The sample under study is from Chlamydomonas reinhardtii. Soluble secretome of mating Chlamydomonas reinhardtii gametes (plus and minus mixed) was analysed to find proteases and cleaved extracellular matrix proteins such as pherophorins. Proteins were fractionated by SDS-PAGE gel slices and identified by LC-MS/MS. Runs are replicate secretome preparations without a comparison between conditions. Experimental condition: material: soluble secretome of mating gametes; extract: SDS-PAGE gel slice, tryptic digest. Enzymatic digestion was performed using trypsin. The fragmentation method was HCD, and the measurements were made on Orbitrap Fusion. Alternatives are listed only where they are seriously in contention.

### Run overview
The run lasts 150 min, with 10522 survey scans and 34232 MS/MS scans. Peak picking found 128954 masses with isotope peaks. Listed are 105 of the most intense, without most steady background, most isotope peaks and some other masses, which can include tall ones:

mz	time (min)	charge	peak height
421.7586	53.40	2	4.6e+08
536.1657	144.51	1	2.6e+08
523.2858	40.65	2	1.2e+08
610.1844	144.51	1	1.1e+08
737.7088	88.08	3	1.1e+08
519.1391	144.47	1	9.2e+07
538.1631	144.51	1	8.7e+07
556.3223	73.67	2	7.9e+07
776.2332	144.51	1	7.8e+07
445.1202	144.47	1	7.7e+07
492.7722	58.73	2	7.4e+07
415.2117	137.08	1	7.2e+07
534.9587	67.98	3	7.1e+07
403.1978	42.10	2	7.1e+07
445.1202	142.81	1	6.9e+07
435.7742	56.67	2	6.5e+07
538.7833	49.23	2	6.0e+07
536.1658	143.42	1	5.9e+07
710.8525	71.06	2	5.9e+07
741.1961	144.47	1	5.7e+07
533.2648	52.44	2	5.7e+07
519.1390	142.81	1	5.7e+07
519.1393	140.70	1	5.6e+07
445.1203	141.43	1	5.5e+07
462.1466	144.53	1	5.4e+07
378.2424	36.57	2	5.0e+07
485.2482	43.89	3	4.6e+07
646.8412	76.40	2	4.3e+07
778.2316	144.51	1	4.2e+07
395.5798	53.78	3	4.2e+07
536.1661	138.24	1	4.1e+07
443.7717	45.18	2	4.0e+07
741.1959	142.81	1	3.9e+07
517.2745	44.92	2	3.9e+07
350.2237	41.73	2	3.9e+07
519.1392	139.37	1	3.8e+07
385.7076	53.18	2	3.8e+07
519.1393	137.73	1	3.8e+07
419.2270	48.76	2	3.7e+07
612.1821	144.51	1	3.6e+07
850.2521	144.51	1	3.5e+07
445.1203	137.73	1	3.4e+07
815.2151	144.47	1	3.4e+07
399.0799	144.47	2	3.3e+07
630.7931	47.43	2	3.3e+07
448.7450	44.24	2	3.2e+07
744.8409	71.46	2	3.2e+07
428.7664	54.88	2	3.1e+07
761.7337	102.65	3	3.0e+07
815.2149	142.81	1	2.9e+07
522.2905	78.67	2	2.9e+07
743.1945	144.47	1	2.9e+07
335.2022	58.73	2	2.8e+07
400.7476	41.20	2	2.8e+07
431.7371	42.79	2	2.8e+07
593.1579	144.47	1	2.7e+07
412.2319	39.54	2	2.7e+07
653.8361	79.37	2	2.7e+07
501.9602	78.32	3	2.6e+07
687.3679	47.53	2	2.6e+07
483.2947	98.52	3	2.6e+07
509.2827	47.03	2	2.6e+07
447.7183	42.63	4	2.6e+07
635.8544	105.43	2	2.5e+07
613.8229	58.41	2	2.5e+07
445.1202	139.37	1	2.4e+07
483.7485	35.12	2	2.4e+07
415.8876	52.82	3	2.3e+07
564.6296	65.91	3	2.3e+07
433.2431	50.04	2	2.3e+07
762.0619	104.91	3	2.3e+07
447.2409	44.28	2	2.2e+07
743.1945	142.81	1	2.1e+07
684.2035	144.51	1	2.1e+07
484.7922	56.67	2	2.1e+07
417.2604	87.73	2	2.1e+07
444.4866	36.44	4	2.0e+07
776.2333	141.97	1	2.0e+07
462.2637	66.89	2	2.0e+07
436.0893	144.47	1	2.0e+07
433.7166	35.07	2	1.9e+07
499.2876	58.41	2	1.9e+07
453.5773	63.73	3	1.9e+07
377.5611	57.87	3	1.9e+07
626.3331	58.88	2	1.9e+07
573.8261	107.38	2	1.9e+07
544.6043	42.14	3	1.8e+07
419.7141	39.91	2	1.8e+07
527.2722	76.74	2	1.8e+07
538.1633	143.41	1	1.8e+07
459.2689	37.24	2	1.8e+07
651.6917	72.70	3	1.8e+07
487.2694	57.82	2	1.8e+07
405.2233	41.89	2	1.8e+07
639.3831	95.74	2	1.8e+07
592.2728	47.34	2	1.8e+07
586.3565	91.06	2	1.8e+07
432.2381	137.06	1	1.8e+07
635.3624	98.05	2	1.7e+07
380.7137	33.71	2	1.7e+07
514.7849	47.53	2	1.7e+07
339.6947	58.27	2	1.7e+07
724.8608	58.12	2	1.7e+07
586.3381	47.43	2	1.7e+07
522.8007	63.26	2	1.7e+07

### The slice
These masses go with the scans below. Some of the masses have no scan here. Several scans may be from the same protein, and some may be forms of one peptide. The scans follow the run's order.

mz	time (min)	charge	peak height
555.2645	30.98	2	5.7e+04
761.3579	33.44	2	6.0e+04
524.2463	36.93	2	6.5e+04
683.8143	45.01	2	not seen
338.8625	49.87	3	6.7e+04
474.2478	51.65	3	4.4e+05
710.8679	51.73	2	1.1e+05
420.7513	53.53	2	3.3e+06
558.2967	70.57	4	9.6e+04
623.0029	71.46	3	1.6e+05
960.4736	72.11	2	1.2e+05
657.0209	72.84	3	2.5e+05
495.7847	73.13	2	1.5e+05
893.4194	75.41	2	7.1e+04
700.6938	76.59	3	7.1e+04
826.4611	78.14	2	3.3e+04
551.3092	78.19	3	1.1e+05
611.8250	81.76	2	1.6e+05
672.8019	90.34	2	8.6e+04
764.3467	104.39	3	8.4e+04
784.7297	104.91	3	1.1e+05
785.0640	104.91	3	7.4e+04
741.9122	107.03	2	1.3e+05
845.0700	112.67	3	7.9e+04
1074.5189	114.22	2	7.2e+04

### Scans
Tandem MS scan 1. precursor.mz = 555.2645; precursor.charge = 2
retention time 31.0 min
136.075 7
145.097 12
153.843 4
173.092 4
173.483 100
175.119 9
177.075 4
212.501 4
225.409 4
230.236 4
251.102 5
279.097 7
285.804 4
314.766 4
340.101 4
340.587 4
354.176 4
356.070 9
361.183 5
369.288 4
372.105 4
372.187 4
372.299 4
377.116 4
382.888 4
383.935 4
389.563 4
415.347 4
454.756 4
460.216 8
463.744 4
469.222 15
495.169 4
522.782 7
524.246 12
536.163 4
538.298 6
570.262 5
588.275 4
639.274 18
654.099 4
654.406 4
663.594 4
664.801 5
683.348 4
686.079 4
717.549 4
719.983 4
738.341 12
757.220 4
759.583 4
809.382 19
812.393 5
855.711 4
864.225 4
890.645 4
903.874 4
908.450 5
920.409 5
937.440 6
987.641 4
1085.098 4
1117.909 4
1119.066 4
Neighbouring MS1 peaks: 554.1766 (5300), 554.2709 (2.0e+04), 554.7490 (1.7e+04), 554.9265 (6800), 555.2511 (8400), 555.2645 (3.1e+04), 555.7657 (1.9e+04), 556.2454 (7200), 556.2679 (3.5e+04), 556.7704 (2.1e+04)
Fragment annotation: y1 +R 175.119; y3 +AD 361.183; y4 +Y 524.246; y5 +D 639.274; y6 +V 738.341; y7 +A 809.382; y8 +Q 937.440; y8 2+ 469.222; b2 +TA 173.092; b4 +QA 372.187; y8-NH3 920.409; y8-H2O 2+ 460.216; b4-H2O 354.176; a2 145.097; Y immonium 136.075
Peptide candidates:
1) TAQAVDYADR: almost certain

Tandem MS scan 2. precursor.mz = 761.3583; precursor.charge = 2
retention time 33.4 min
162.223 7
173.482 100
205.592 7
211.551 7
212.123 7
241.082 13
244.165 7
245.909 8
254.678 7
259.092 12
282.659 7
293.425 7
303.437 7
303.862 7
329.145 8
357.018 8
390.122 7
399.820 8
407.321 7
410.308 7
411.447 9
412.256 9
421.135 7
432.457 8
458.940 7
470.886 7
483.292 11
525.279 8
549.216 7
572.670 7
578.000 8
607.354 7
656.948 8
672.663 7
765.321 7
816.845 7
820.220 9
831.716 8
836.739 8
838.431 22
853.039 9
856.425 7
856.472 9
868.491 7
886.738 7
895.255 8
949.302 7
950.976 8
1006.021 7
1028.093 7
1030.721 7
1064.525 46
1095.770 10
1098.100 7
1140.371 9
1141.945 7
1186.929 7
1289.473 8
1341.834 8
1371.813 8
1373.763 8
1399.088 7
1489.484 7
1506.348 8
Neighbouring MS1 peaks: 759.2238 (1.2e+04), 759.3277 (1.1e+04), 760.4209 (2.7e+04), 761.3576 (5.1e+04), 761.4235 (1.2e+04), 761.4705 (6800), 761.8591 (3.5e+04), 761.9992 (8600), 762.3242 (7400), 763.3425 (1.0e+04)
Fragment annotation: y2 +PK 244.165; y4 +PA 412.256; y5 +A 483.292; y8 +PEE 838.431; y10 +PE 1064.525; b2 +EE 259.092; b2-H2O 241.082
Peptide candidates:
1) EEAQPEPEEAPAPK: highly likely

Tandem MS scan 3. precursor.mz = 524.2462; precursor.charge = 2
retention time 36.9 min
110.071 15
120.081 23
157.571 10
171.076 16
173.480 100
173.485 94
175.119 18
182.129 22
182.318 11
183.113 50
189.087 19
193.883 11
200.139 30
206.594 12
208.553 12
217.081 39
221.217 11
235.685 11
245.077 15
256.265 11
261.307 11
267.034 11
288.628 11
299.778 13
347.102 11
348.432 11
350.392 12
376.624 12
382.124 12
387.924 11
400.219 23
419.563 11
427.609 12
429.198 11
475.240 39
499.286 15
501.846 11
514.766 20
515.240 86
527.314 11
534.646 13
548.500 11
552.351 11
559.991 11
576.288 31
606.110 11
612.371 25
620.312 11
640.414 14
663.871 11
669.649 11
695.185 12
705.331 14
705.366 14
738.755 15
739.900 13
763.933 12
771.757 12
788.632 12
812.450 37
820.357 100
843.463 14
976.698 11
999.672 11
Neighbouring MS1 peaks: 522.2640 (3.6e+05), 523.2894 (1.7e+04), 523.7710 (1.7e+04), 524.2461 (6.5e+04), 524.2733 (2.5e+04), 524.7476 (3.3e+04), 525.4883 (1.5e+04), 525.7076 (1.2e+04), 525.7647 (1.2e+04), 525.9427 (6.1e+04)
Fragment annotation: y1 +R 175.119; y3 +WN 475.240; y4 +T 576.288; y5 +E 705.331; y6 +D 820.357; a2 200.139; precursor-H2O 2+ 515.240
Peptide candidates:
1) QVDETWNR: almost certain

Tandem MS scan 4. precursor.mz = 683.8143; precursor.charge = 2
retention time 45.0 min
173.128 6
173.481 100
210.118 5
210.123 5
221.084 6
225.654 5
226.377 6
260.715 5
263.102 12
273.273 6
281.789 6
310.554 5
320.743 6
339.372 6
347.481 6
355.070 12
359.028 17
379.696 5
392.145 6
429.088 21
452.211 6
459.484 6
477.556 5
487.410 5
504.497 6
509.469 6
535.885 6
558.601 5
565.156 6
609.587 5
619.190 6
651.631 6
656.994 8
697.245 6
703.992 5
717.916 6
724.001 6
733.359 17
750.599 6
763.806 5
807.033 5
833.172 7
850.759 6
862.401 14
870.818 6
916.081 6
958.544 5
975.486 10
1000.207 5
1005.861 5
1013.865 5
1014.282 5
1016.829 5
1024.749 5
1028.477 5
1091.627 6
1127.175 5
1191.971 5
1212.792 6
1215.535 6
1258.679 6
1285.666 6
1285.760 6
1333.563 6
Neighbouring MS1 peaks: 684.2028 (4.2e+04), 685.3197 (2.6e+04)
Fragment annotation: y9 733.359; y10 +E 862.401; y11 +L 975.486; b2 +FD 263.102; b3 +E 392.145
Peptide candidates:
1) FDELEGGGAGTTGR: highly likely

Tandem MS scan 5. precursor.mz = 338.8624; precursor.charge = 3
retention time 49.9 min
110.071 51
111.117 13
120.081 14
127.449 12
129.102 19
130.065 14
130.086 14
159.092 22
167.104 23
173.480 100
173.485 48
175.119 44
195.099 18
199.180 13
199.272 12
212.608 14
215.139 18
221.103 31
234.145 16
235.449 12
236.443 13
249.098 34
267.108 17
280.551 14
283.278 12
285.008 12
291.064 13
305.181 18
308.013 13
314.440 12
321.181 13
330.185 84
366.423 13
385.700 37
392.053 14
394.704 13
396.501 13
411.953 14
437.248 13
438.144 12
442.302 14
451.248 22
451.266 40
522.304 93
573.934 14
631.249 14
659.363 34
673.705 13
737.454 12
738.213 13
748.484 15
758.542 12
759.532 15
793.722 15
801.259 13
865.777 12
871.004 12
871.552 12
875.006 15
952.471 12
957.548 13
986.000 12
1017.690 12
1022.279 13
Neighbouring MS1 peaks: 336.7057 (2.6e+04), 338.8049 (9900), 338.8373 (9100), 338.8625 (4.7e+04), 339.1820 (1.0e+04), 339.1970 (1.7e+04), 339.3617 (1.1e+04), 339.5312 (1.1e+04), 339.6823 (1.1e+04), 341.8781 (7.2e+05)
Fragment annotation: y1 +R 175.119; y3 +YL 451.266; y4 +A 522.304; y5 +H 659.363; y5 2+ 330.185; y6 2+ +E 394.704; y7 2+ +L 451.248; y6-H2O 2+ 385.700; a2 199.180; H immonium 110.071
Peptide candidates:
1) LLEHAYLR: almost certain

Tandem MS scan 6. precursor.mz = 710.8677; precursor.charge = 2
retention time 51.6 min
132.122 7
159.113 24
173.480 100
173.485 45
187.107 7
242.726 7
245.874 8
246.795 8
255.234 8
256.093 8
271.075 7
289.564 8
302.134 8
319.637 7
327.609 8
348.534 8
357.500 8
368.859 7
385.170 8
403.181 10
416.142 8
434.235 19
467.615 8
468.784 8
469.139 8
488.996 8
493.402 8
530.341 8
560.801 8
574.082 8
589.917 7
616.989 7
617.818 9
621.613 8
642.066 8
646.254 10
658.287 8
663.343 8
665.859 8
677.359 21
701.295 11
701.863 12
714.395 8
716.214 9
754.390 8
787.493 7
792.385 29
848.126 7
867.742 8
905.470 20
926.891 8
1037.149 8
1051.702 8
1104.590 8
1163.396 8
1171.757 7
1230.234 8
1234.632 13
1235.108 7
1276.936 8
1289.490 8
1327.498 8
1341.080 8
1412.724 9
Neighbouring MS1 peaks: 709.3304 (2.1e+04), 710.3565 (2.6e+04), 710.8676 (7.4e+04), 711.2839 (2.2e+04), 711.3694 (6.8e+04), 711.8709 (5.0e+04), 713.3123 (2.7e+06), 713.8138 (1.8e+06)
Fragment annotation: y4 434.235; y6 +KD 677.359; y7 +D 792.385; y8 +L 905.470; y11 +DTL 1234.632; y11 2+ 617.818; b2 +SV 187.107; b3 +D 302.134; b4 +T 403.181; b4-H2O 385.170; a2 159.113; precursor-H2O 2+ 701.863
Peptide candidates:
1) SVDTLLDKDSATR: almost certain

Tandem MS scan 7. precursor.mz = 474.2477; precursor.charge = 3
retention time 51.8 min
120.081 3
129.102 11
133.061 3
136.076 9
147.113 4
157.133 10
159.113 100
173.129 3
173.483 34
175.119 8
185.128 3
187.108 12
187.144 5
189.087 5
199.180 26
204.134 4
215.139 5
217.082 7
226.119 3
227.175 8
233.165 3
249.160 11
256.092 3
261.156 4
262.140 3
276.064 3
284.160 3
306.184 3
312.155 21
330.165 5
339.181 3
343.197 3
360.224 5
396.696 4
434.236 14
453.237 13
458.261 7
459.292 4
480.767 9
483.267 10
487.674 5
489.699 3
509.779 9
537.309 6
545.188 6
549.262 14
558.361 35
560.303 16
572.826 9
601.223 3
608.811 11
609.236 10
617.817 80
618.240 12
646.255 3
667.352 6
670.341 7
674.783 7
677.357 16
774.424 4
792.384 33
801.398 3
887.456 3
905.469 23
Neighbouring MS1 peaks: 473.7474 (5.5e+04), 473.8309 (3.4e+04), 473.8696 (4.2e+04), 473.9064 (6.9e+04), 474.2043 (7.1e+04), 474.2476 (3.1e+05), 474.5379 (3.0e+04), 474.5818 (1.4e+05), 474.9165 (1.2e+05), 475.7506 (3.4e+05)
Same neutral mass as scan 6, at another charge and at about the same time. Shared peaks include scan 6's b2, y4, y6, y7, y8 and y11 2+.
Fragment annotation: y1 +R 175.119; y4 +SAT 434.236; y5 +D 549.262; y6 +K 677.357; y6 2+ 339.181; y7 +D 792.384; y7 2+ 396.696; y8 +L 905.469; y8 2+ 453.237; y9 2+ +L 509.779; y10 2+ +T 560.303; y11 2+ +D 617.817; y12 2+ +V 667.352; b2 +SV 187.108; y8-H2O 887.456; y11-H2O 2+ 608.811; a2 159.113; int(TL-CO) 187.144; int(DT-CO) 189.087; int(LL-CO) 199.180; int(TL) 215.139; int(DT) 217.082; int(LL) 227.175; int(DTL-H2O) 312.155; int(DTL) 330.165
Peptide candidates:
1) SVDTLLDKDSATR: almost certain

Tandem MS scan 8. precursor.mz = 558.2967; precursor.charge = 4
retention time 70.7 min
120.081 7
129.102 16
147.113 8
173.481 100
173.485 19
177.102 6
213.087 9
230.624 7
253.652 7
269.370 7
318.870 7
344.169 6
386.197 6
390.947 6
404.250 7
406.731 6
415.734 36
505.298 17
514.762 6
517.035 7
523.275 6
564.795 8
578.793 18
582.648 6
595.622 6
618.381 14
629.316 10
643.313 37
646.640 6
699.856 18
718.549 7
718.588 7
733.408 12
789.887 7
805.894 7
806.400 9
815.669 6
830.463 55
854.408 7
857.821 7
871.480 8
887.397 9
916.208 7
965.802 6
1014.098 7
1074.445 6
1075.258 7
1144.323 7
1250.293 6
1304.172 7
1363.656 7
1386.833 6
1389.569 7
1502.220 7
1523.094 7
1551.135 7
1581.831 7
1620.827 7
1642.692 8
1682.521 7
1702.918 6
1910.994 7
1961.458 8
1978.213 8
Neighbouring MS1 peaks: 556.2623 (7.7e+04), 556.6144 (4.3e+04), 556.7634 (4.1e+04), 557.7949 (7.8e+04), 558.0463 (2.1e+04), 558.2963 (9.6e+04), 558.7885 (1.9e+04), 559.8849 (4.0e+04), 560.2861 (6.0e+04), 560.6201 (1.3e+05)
Fragment annotation: y1 +K 147.113; y4 +GSI 404.250; y5 +T 505.298; y6 +L 618.381; y7 +D 733.408; y8 +P 830.463; y8 2+ 415.734; b10 2+ 514.762; b11 2+ +Q 578.793; b11 3+ 386.197; b12 2+ +E 643.313; b13 2+ +L 699.856; b15 2+ +PD 805.894; y1-H2O 129.102; y8-H2O 2+ 406.731; b15 2+ iso1 806.400
Peptide candidates:
1) KVSASVATHM[Oxidation]QELPDLTGSIK picked at isotope +2: highly likely

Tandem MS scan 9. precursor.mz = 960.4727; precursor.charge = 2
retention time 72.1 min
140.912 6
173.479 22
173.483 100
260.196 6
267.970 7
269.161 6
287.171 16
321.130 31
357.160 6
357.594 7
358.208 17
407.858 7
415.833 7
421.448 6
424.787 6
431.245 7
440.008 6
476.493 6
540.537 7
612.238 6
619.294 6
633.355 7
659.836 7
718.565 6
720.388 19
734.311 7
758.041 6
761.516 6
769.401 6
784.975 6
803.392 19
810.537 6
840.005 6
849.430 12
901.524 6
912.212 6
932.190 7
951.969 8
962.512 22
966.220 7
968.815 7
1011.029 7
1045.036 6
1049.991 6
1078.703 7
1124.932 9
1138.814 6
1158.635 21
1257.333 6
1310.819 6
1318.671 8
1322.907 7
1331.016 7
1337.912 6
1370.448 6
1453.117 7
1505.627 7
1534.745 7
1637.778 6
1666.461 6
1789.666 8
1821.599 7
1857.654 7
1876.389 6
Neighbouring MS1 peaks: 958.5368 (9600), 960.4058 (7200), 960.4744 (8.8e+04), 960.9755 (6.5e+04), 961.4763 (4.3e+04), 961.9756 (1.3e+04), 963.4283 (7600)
Fragment annotation: no assignments
Peptide candidates: unidentified
A peptide near this m/z would explain some peaks: GSGIANTC[Carbamidomethyl]PVLESGTTNLK, 2+, precursor 959.98. Ions: y2 260.196; y6 633.355; y7 720.388; y8 849.430; y9 962.512; y11 1158.635; y12 1318.671

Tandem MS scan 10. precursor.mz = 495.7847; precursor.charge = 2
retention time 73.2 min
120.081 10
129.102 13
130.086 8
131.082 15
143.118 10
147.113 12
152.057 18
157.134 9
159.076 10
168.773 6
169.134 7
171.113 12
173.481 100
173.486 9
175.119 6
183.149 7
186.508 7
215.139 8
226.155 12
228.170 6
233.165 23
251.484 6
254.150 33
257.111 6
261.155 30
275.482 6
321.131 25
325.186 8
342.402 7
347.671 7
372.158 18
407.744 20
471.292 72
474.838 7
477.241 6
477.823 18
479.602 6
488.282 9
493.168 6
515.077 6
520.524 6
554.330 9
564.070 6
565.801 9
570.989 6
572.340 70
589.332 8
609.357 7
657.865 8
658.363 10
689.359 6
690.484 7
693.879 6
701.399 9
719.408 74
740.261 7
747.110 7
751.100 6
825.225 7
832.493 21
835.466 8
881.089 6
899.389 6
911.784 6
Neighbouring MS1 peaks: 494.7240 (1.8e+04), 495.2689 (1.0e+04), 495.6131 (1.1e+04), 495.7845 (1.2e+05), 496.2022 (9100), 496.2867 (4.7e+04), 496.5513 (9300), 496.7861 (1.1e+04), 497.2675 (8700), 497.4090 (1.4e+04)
Fragment annotation: y1 +K 147.113; y2 +N 261.155; y4 +PL 471.292; y5 +T 572.340; y6 +F 719.408; y7 +L 832.493; b2 +GT 159.076; y1-H2O 129.102; y1-NH3 130.086; y5-H2O 554.330; y6-H2O 701.399; y7-H2O 2+ 407.744; b3-H2O 254.150; a2 131.082; int(TL) 215.139; int(PLN) 325.186; F immonium 120.081
Peptide candidates:
1) GTLFTPLNK: almost certain

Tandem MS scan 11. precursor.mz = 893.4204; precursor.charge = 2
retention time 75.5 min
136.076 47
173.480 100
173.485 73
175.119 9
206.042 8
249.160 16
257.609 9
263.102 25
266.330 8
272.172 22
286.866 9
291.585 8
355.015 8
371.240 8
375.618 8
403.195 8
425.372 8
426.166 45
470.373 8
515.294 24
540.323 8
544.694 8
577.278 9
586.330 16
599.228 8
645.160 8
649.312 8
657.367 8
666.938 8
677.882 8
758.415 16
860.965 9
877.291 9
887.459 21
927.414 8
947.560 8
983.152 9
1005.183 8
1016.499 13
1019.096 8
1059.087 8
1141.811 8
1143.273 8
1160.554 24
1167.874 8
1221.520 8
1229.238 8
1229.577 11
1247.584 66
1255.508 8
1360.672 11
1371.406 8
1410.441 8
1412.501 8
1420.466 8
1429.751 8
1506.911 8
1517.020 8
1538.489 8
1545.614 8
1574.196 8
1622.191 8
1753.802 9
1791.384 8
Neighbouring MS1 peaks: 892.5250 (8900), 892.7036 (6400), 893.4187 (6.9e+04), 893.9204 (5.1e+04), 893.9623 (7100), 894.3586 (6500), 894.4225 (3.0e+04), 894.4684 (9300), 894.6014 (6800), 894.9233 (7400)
Fragment annotation: y1 +R 175.119; y2 +P 272.172; y3 +V 371.240; y5 +GS 515.294; y6 +A 586.330; y7 +A 657.367; y8 +T 758.415; y9 +E 887.459; y10 +E 1016.499; y12 +GS 1160.554; y13 +S 1247.584; y14 +L 1360.672; b2 +FD 263.102; b3 +Y 426.166; y13-H2O 1229.577; Y immonium 136.076
Peptide candidates:
1) FDYLSGSEETAAGSVPR: almost certain

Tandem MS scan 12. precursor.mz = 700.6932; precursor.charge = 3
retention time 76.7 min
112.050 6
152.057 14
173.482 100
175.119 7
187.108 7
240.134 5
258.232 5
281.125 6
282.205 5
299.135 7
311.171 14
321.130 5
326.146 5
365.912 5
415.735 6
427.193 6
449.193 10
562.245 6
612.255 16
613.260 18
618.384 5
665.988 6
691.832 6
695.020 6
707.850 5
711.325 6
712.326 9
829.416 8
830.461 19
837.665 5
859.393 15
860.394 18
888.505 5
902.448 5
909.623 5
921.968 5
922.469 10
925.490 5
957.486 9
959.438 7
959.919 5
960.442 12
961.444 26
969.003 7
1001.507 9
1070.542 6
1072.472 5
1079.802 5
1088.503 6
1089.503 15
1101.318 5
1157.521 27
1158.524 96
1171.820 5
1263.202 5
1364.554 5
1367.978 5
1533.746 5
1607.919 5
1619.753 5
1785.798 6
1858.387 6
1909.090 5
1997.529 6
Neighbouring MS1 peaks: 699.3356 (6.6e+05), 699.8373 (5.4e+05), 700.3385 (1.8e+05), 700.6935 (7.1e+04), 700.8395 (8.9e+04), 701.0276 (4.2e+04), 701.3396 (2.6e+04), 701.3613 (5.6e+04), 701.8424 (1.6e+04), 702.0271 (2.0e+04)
Fragment annotation: y6 618.384; y8 +PD 830.461; y8 2+ 415.735; y17 2+ 921.968; y18 2+ +A 957.486; b2 +VS 187.108; b11 1157.521; y18-CH4SO 2+ 925.490; b3-H2O 240.134; precursor-NH3 3+ 695.020; y17 2+ iso1 922.469
Peptide candidates:
1) VSASVATHM[Oxidation]QELPDLTGSIK: highly likely

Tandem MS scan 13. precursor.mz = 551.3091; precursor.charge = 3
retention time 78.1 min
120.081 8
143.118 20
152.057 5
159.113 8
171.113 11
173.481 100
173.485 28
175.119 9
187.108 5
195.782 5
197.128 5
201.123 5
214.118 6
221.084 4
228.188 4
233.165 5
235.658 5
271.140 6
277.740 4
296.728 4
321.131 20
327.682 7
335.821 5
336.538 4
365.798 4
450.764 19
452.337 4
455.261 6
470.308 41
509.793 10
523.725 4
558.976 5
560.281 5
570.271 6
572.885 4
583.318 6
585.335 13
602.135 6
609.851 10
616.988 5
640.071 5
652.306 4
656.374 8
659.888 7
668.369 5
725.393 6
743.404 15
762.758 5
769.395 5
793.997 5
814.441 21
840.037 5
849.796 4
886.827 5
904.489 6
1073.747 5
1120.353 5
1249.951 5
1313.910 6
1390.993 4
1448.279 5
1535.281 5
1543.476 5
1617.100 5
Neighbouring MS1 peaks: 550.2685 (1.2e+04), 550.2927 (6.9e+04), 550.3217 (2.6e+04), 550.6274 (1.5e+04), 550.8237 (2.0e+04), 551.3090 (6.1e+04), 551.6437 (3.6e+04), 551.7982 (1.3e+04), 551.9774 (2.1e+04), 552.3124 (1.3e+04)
Fragment annotation: y1 +R 175.119; y4 +PVV 470.308; y4 2+ 235.658; y5 +D 585.335; y6 +A 656.374; y7 +S 743.404; y8 +A 814.441; b2 +AV 171.113; b7 583.318; b9 +AA 725.393; y9-H2O 2+ 455.261; a2 143.118; int(AAA) 214.118; int(AAQ) 271.140
Peptide candidates:
1) AVAAAQAAALASADPVVR: almost certain

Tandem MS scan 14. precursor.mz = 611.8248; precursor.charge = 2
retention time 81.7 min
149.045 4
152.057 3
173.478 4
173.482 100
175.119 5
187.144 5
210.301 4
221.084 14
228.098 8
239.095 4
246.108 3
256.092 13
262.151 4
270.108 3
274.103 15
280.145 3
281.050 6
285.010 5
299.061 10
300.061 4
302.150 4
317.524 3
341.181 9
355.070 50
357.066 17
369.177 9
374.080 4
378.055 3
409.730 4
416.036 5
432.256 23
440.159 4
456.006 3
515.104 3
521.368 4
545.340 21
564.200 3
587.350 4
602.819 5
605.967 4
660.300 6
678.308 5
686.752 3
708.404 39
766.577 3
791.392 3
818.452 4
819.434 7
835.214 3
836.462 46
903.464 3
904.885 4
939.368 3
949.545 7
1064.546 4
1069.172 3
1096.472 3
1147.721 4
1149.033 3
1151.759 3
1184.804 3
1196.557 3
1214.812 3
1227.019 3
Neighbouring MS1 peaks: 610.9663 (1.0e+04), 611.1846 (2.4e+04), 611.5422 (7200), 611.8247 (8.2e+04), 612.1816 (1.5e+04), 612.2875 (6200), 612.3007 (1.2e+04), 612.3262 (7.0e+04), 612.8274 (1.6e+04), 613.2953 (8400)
Fragment annotation: y1 +R 175.119; y2 +S 262.151; y4 +GL 432.256; y5 +I 545.340; y6 +Y 708.404; y7 +Q 836.462; y8 +L 949.545; b3 +N[Deamidated]GT 274.103; b6 +LQY 678.308; b7 +I 791.392; y7-H2O 818.452; y7-NH3 819.434; y7-H2O 2+ 409.730; b3-H2O 256.092; b4-H2O 369.177; b6-H2O 660.300; a3 246.108; precursor-H2O 2+ 602.819
Peptide candidates:
1) N[Deamidated]GTLQYIGLSR: almost certain

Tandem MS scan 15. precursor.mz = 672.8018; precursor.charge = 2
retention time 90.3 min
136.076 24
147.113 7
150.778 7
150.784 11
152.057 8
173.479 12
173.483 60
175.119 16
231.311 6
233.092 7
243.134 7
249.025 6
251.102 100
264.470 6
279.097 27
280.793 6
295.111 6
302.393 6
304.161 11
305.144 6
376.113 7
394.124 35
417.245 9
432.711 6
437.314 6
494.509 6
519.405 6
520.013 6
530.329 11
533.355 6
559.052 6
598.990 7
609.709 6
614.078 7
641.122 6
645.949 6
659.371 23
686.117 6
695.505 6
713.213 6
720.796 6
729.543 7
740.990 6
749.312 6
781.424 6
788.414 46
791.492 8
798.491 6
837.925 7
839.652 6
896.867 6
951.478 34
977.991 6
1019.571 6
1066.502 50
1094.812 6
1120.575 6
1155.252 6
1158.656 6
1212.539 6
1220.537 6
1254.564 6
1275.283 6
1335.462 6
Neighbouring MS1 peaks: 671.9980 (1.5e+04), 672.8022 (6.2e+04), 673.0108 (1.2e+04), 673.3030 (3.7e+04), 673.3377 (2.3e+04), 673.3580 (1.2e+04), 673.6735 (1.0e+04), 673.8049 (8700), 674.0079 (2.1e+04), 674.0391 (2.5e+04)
Fragment annotation: y1 +R 175.119; y2 +E 304.161; y3 +L 417.245; y4 +L 530.329; y5 +E 659.371; y6 +E 788.414; y7 +Y 951.478; y8 +D 1066.502; b2 +DY 279.097; b3 +D 394.124; y9-NH3 1212.539; b3-H2O 376.113; a2 251.102; int(EL) 243.134; Y immonium 136.076
Peptide candidates:
1) DYDYEELLER: almost certain

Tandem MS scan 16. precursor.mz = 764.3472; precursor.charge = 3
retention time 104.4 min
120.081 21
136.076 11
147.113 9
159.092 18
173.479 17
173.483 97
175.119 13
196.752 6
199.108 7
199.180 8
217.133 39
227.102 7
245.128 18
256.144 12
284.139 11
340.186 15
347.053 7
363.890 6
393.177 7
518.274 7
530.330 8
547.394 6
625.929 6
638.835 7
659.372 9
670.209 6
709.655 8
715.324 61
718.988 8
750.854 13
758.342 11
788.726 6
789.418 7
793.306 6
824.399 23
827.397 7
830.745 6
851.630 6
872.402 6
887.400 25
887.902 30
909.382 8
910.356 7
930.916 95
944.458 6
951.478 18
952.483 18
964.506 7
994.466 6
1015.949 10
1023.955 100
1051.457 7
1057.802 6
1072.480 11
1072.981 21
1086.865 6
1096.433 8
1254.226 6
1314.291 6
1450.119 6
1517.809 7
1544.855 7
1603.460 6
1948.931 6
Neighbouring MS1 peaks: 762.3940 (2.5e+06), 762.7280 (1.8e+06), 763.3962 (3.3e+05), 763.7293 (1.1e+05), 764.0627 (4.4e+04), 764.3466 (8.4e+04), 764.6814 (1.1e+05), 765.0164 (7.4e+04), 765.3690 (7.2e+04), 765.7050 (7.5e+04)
Compared with scan 15, the neutral mass is about 946.43 Da heavier. Shared peaks include scan 15's y1, y4, y5 and y7.
Fragment annotation: y1 +R 175.119; y4 +LLE 530.330; y5 +E 659.372; y7 +YE 951.478; y11 2+ 750.854; y14 2+ +GTD 887.400; y15 2+ +S 930.916; y16 2+ +W 1023.955; y17 2+ +P 1072.480; y17 3+ 715.324; b2 +FP 245.128; a2 217.133; precursor-H2O 3+ 758.342; int(PW-CO) 256.144; int(PW) 284.139; F immonium 120.081; Y immonium 136.076; W immonium 159.092; y14 2+ iso1 887.902; y7 iso1 952.483; y17 2+ iso1 1072.981
Peptide candidates:
1) FPWSGTDRDYDYEELLER: almost certain

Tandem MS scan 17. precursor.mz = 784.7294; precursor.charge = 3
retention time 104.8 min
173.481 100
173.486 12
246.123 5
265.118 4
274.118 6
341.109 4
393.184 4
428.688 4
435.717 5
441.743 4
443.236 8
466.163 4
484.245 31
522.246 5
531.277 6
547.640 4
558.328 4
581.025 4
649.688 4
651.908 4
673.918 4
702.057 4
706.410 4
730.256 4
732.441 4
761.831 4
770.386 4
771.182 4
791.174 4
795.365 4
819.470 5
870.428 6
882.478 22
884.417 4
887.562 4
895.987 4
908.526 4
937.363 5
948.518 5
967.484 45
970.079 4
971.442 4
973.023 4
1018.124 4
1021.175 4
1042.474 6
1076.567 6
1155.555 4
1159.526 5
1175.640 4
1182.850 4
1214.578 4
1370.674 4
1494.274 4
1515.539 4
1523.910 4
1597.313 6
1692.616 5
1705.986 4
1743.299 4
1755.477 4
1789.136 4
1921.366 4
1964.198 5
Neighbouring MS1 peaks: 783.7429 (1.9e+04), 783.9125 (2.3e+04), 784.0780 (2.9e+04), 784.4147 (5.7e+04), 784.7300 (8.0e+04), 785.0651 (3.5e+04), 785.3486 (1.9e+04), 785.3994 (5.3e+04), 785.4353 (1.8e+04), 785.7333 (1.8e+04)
Fragment annotation: y5 531.277; y9 870.428; y9 2+ 435.717; y10 +P 967.484; y10 2+ 484.245; b2 +SW 274.118; b11 1159.526; y12-H2O 1175.640; b8-H2O 884.417; a2 246.123
Peptide candidates:
1) SWVEETVAEAGIIPPGNAPGETK: about even

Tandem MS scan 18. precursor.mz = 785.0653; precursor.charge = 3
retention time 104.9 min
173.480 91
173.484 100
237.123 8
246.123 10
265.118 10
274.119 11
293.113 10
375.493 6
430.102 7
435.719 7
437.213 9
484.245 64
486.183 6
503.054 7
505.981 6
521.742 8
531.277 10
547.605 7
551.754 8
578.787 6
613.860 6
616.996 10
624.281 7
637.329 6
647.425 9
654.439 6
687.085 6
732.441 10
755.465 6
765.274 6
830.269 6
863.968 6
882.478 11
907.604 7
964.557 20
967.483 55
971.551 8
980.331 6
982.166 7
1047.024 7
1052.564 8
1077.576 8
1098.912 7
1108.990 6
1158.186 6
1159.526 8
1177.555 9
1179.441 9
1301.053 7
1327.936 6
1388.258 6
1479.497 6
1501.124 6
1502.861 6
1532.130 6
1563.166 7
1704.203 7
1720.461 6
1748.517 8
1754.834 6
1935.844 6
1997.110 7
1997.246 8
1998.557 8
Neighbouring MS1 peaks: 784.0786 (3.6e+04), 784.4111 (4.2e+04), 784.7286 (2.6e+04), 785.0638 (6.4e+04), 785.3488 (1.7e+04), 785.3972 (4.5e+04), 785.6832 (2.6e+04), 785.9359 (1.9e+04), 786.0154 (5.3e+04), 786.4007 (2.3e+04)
Fragment annotation: y5 531.277; y9 2+ 435.719; y10 +P 967.483; y10 2+ 484.245; b2 +SW 274.119; b11 1159.526; a2 246.123; int(PPGNA) 437.213
Peptide candidates:
1) SWVEETVAEAGIIPPGNAPGETK picked at isotope +1: about even

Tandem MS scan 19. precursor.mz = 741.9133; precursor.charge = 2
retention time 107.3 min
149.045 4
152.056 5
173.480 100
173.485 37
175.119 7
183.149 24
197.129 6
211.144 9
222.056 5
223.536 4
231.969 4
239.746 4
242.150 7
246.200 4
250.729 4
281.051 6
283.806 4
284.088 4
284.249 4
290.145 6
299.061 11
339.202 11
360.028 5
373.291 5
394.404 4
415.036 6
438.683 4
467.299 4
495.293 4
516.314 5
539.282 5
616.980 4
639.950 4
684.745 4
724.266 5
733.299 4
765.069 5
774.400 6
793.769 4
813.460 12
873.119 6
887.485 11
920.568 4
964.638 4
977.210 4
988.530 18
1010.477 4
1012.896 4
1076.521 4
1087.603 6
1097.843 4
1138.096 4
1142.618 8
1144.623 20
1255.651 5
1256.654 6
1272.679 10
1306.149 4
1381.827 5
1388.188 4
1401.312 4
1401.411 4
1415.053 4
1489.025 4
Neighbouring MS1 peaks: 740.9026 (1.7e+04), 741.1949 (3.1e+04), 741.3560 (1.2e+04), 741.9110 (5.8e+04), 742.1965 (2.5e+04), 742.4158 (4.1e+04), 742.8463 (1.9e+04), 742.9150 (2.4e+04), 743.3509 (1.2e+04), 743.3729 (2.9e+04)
Fragment annotation: y1 +R 175.119; y2 +D 290.145; y4 +LI 516.314; y6 +EE 774.400; y7 +L 887.485; y8 +T 988.530; y9 +V 1087.603; y10 +G 1144.623; y11 +Q 1272.679; b2 +PI 211.144; b3 +Q 339.202; b5 +GV 495.293; y11-NH3 1255.651; a2 183.149; a5 467.299; y11-NH3 iso1 1256.654
Peptide candidates:
1) PIQGVTLEELIDR: almost certain

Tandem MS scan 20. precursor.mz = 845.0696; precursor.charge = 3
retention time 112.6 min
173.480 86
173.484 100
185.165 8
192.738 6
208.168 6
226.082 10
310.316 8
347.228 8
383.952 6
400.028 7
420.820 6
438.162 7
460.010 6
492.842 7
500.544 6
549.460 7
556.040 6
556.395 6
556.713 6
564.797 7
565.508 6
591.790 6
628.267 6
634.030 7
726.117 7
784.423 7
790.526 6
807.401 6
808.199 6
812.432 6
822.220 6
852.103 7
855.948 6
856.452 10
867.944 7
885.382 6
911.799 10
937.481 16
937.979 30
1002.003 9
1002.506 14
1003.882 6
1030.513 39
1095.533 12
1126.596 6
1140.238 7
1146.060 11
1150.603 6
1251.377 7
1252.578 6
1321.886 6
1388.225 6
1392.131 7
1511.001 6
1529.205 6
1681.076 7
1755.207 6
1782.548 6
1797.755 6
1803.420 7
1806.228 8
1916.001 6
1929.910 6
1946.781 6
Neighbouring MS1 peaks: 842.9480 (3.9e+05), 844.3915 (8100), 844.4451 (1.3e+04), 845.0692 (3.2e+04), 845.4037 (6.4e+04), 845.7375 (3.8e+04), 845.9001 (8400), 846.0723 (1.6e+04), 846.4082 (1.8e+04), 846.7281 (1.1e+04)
Fragment annotation: y3 +SLK 347.228; y15 2+ 812.432; y16 2+ +S 855.948; y17 2+ +Y 937.481; y18 2+ +E 1002.003; y19 2+ +G 1030.513; b2-H2O 226.082; y16 2+ iso1 856.452; y17 2+ iso1 937.979; y18 2+ iso1 1002.506
Peptide candidates:
1) ENTEGEYSGLEHEVVEGVVESLK: highly likely

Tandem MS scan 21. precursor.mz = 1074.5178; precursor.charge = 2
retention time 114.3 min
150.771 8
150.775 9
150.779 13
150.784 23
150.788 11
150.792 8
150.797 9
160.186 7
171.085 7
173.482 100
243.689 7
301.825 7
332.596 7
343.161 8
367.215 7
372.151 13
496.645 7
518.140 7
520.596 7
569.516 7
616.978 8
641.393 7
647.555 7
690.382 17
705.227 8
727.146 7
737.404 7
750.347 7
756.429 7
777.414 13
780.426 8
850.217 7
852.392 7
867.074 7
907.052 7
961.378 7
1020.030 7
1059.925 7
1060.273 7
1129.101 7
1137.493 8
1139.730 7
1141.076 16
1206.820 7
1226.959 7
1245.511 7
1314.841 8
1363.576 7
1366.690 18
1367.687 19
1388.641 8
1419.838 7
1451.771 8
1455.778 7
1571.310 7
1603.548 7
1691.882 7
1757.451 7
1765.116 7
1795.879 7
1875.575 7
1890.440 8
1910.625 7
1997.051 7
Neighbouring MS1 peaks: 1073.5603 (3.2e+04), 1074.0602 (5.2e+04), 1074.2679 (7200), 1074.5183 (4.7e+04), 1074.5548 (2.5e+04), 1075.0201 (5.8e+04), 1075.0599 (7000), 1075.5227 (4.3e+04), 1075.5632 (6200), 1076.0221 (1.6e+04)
Fragment annotation: no assignments
Peptide candidates: not identified

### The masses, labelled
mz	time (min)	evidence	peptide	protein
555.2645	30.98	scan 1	TAQAVDYADR	Uncharacterized protein (A8HPD5)
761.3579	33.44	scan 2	EEAQPEPEEAPAPK	Uncharacterized protein (A0A2K3E0L8)
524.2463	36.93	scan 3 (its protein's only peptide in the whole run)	QVDETWNR	SERRATE/Ars2 C-terminal domain-containing protein (A0A2K3D001) (rests on one peptide)
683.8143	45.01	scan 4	FDELEGGGAGTTGR	Uncharacterized protein (A8HPD5)
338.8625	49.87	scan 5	LLEHAYLR	Uncharacterized protein (A8HPD5)
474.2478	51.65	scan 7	SVDTLLDKDSATR	Eukaryotic translation initiation factor 2 subunit beta (A0A2K3D4U8)
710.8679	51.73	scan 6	SVDTLLDKDSATR	Eukaryotic translation initiation factor 2 subunit beta (A0A2K3D4U8)
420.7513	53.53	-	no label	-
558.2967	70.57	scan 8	KVSASVATHM[Oxidation]QELPDLTGSIK picked at isotope +2	Uncharacterized protein (A8HN52)
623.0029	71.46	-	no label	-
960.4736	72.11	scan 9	no label	-
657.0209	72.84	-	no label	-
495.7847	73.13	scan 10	GTLFTPLNK	Isopropylmalate dehydrogenase-like domain-containing protein (A8J6V1)
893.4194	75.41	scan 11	FDYLSGSEETAAGSVPR	Isopropylmalate dehydrogenase-like domain-containing protein (A8J6V1)
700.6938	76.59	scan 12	VSASVATHM[Oxidation]QELPDLTGSIK	Uncharacterized protein (A8HN52)
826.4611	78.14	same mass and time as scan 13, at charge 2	AVAAAQAAALASADPVVR	EIF5Bbp
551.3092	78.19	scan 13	AVAAAQAAALASADPVVR	EIF5Bbp
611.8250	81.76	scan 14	N[Deamidated]GTLQYIGLSR	Uncharacterized protein (A8HN52)
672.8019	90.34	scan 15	DYDYEELLER	Eukaryotic translation initiation factor 2 subunit beta (A0A2K3D4U8)
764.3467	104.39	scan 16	FPWSGTDRDYDYEELLER	Eukaryotic translation initiation factor 2 subunit beta (A0A2K3D4U8)
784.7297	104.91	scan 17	SWVEETVAEAGIIPPGNAPGETK (uncertain)	Uncharacterized protein (A8HN52), if the peptide is right
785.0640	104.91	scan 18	SWVEETVAEAGIIPPGNAPGETK picked at isotope +1 (uncertain)	Uncharacterized protein (A8HN52), if the peptide is right
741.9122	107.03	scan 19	PIQGVTLEELIDR	Uncharacterized protein (A8HN52)
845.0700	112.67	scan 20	ENTEGEYSGLEHEVVEGVVESLK	Isopropylmalate dehydrogenase-like domain-containing protein (A8J6V1)
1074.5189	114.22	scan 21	no label	-

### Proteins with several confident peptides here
- Scans 1, 4 and 5: 3 peptides of Uncharacterized protein (CHLRE_01g012800v5, A8HPD5). These scans cover residues 176-183, 289-298 and 358-371 of its 447 residues.
- Scans 6, 7, 15 and 16: 3 peptides of Eukaryotic translation initiation factor 2 subunit beta (CHLRE_12g531550v5, A0A2K3D4U8). These scans cover residues 110-127 and 230-242 of its 276 residues.
- Scans 8, 12, 14 and 19: 4 peptides of Uncharacterized protein (CHLRE_01g047800v5, A8HN52). These scans cover residues 75-106 and 167-179 of its 281 residues. Scans 17 and 18 may belong here too.
- Scans 10, 11 and 20: 3 peptides of Isopropylmalate dehydrogenase-like domain-containing protein (CHLRE_17g728800v5, A8J6V1). These scans cover residues 76-92, 112-120 and 165-187 of its 384 residues.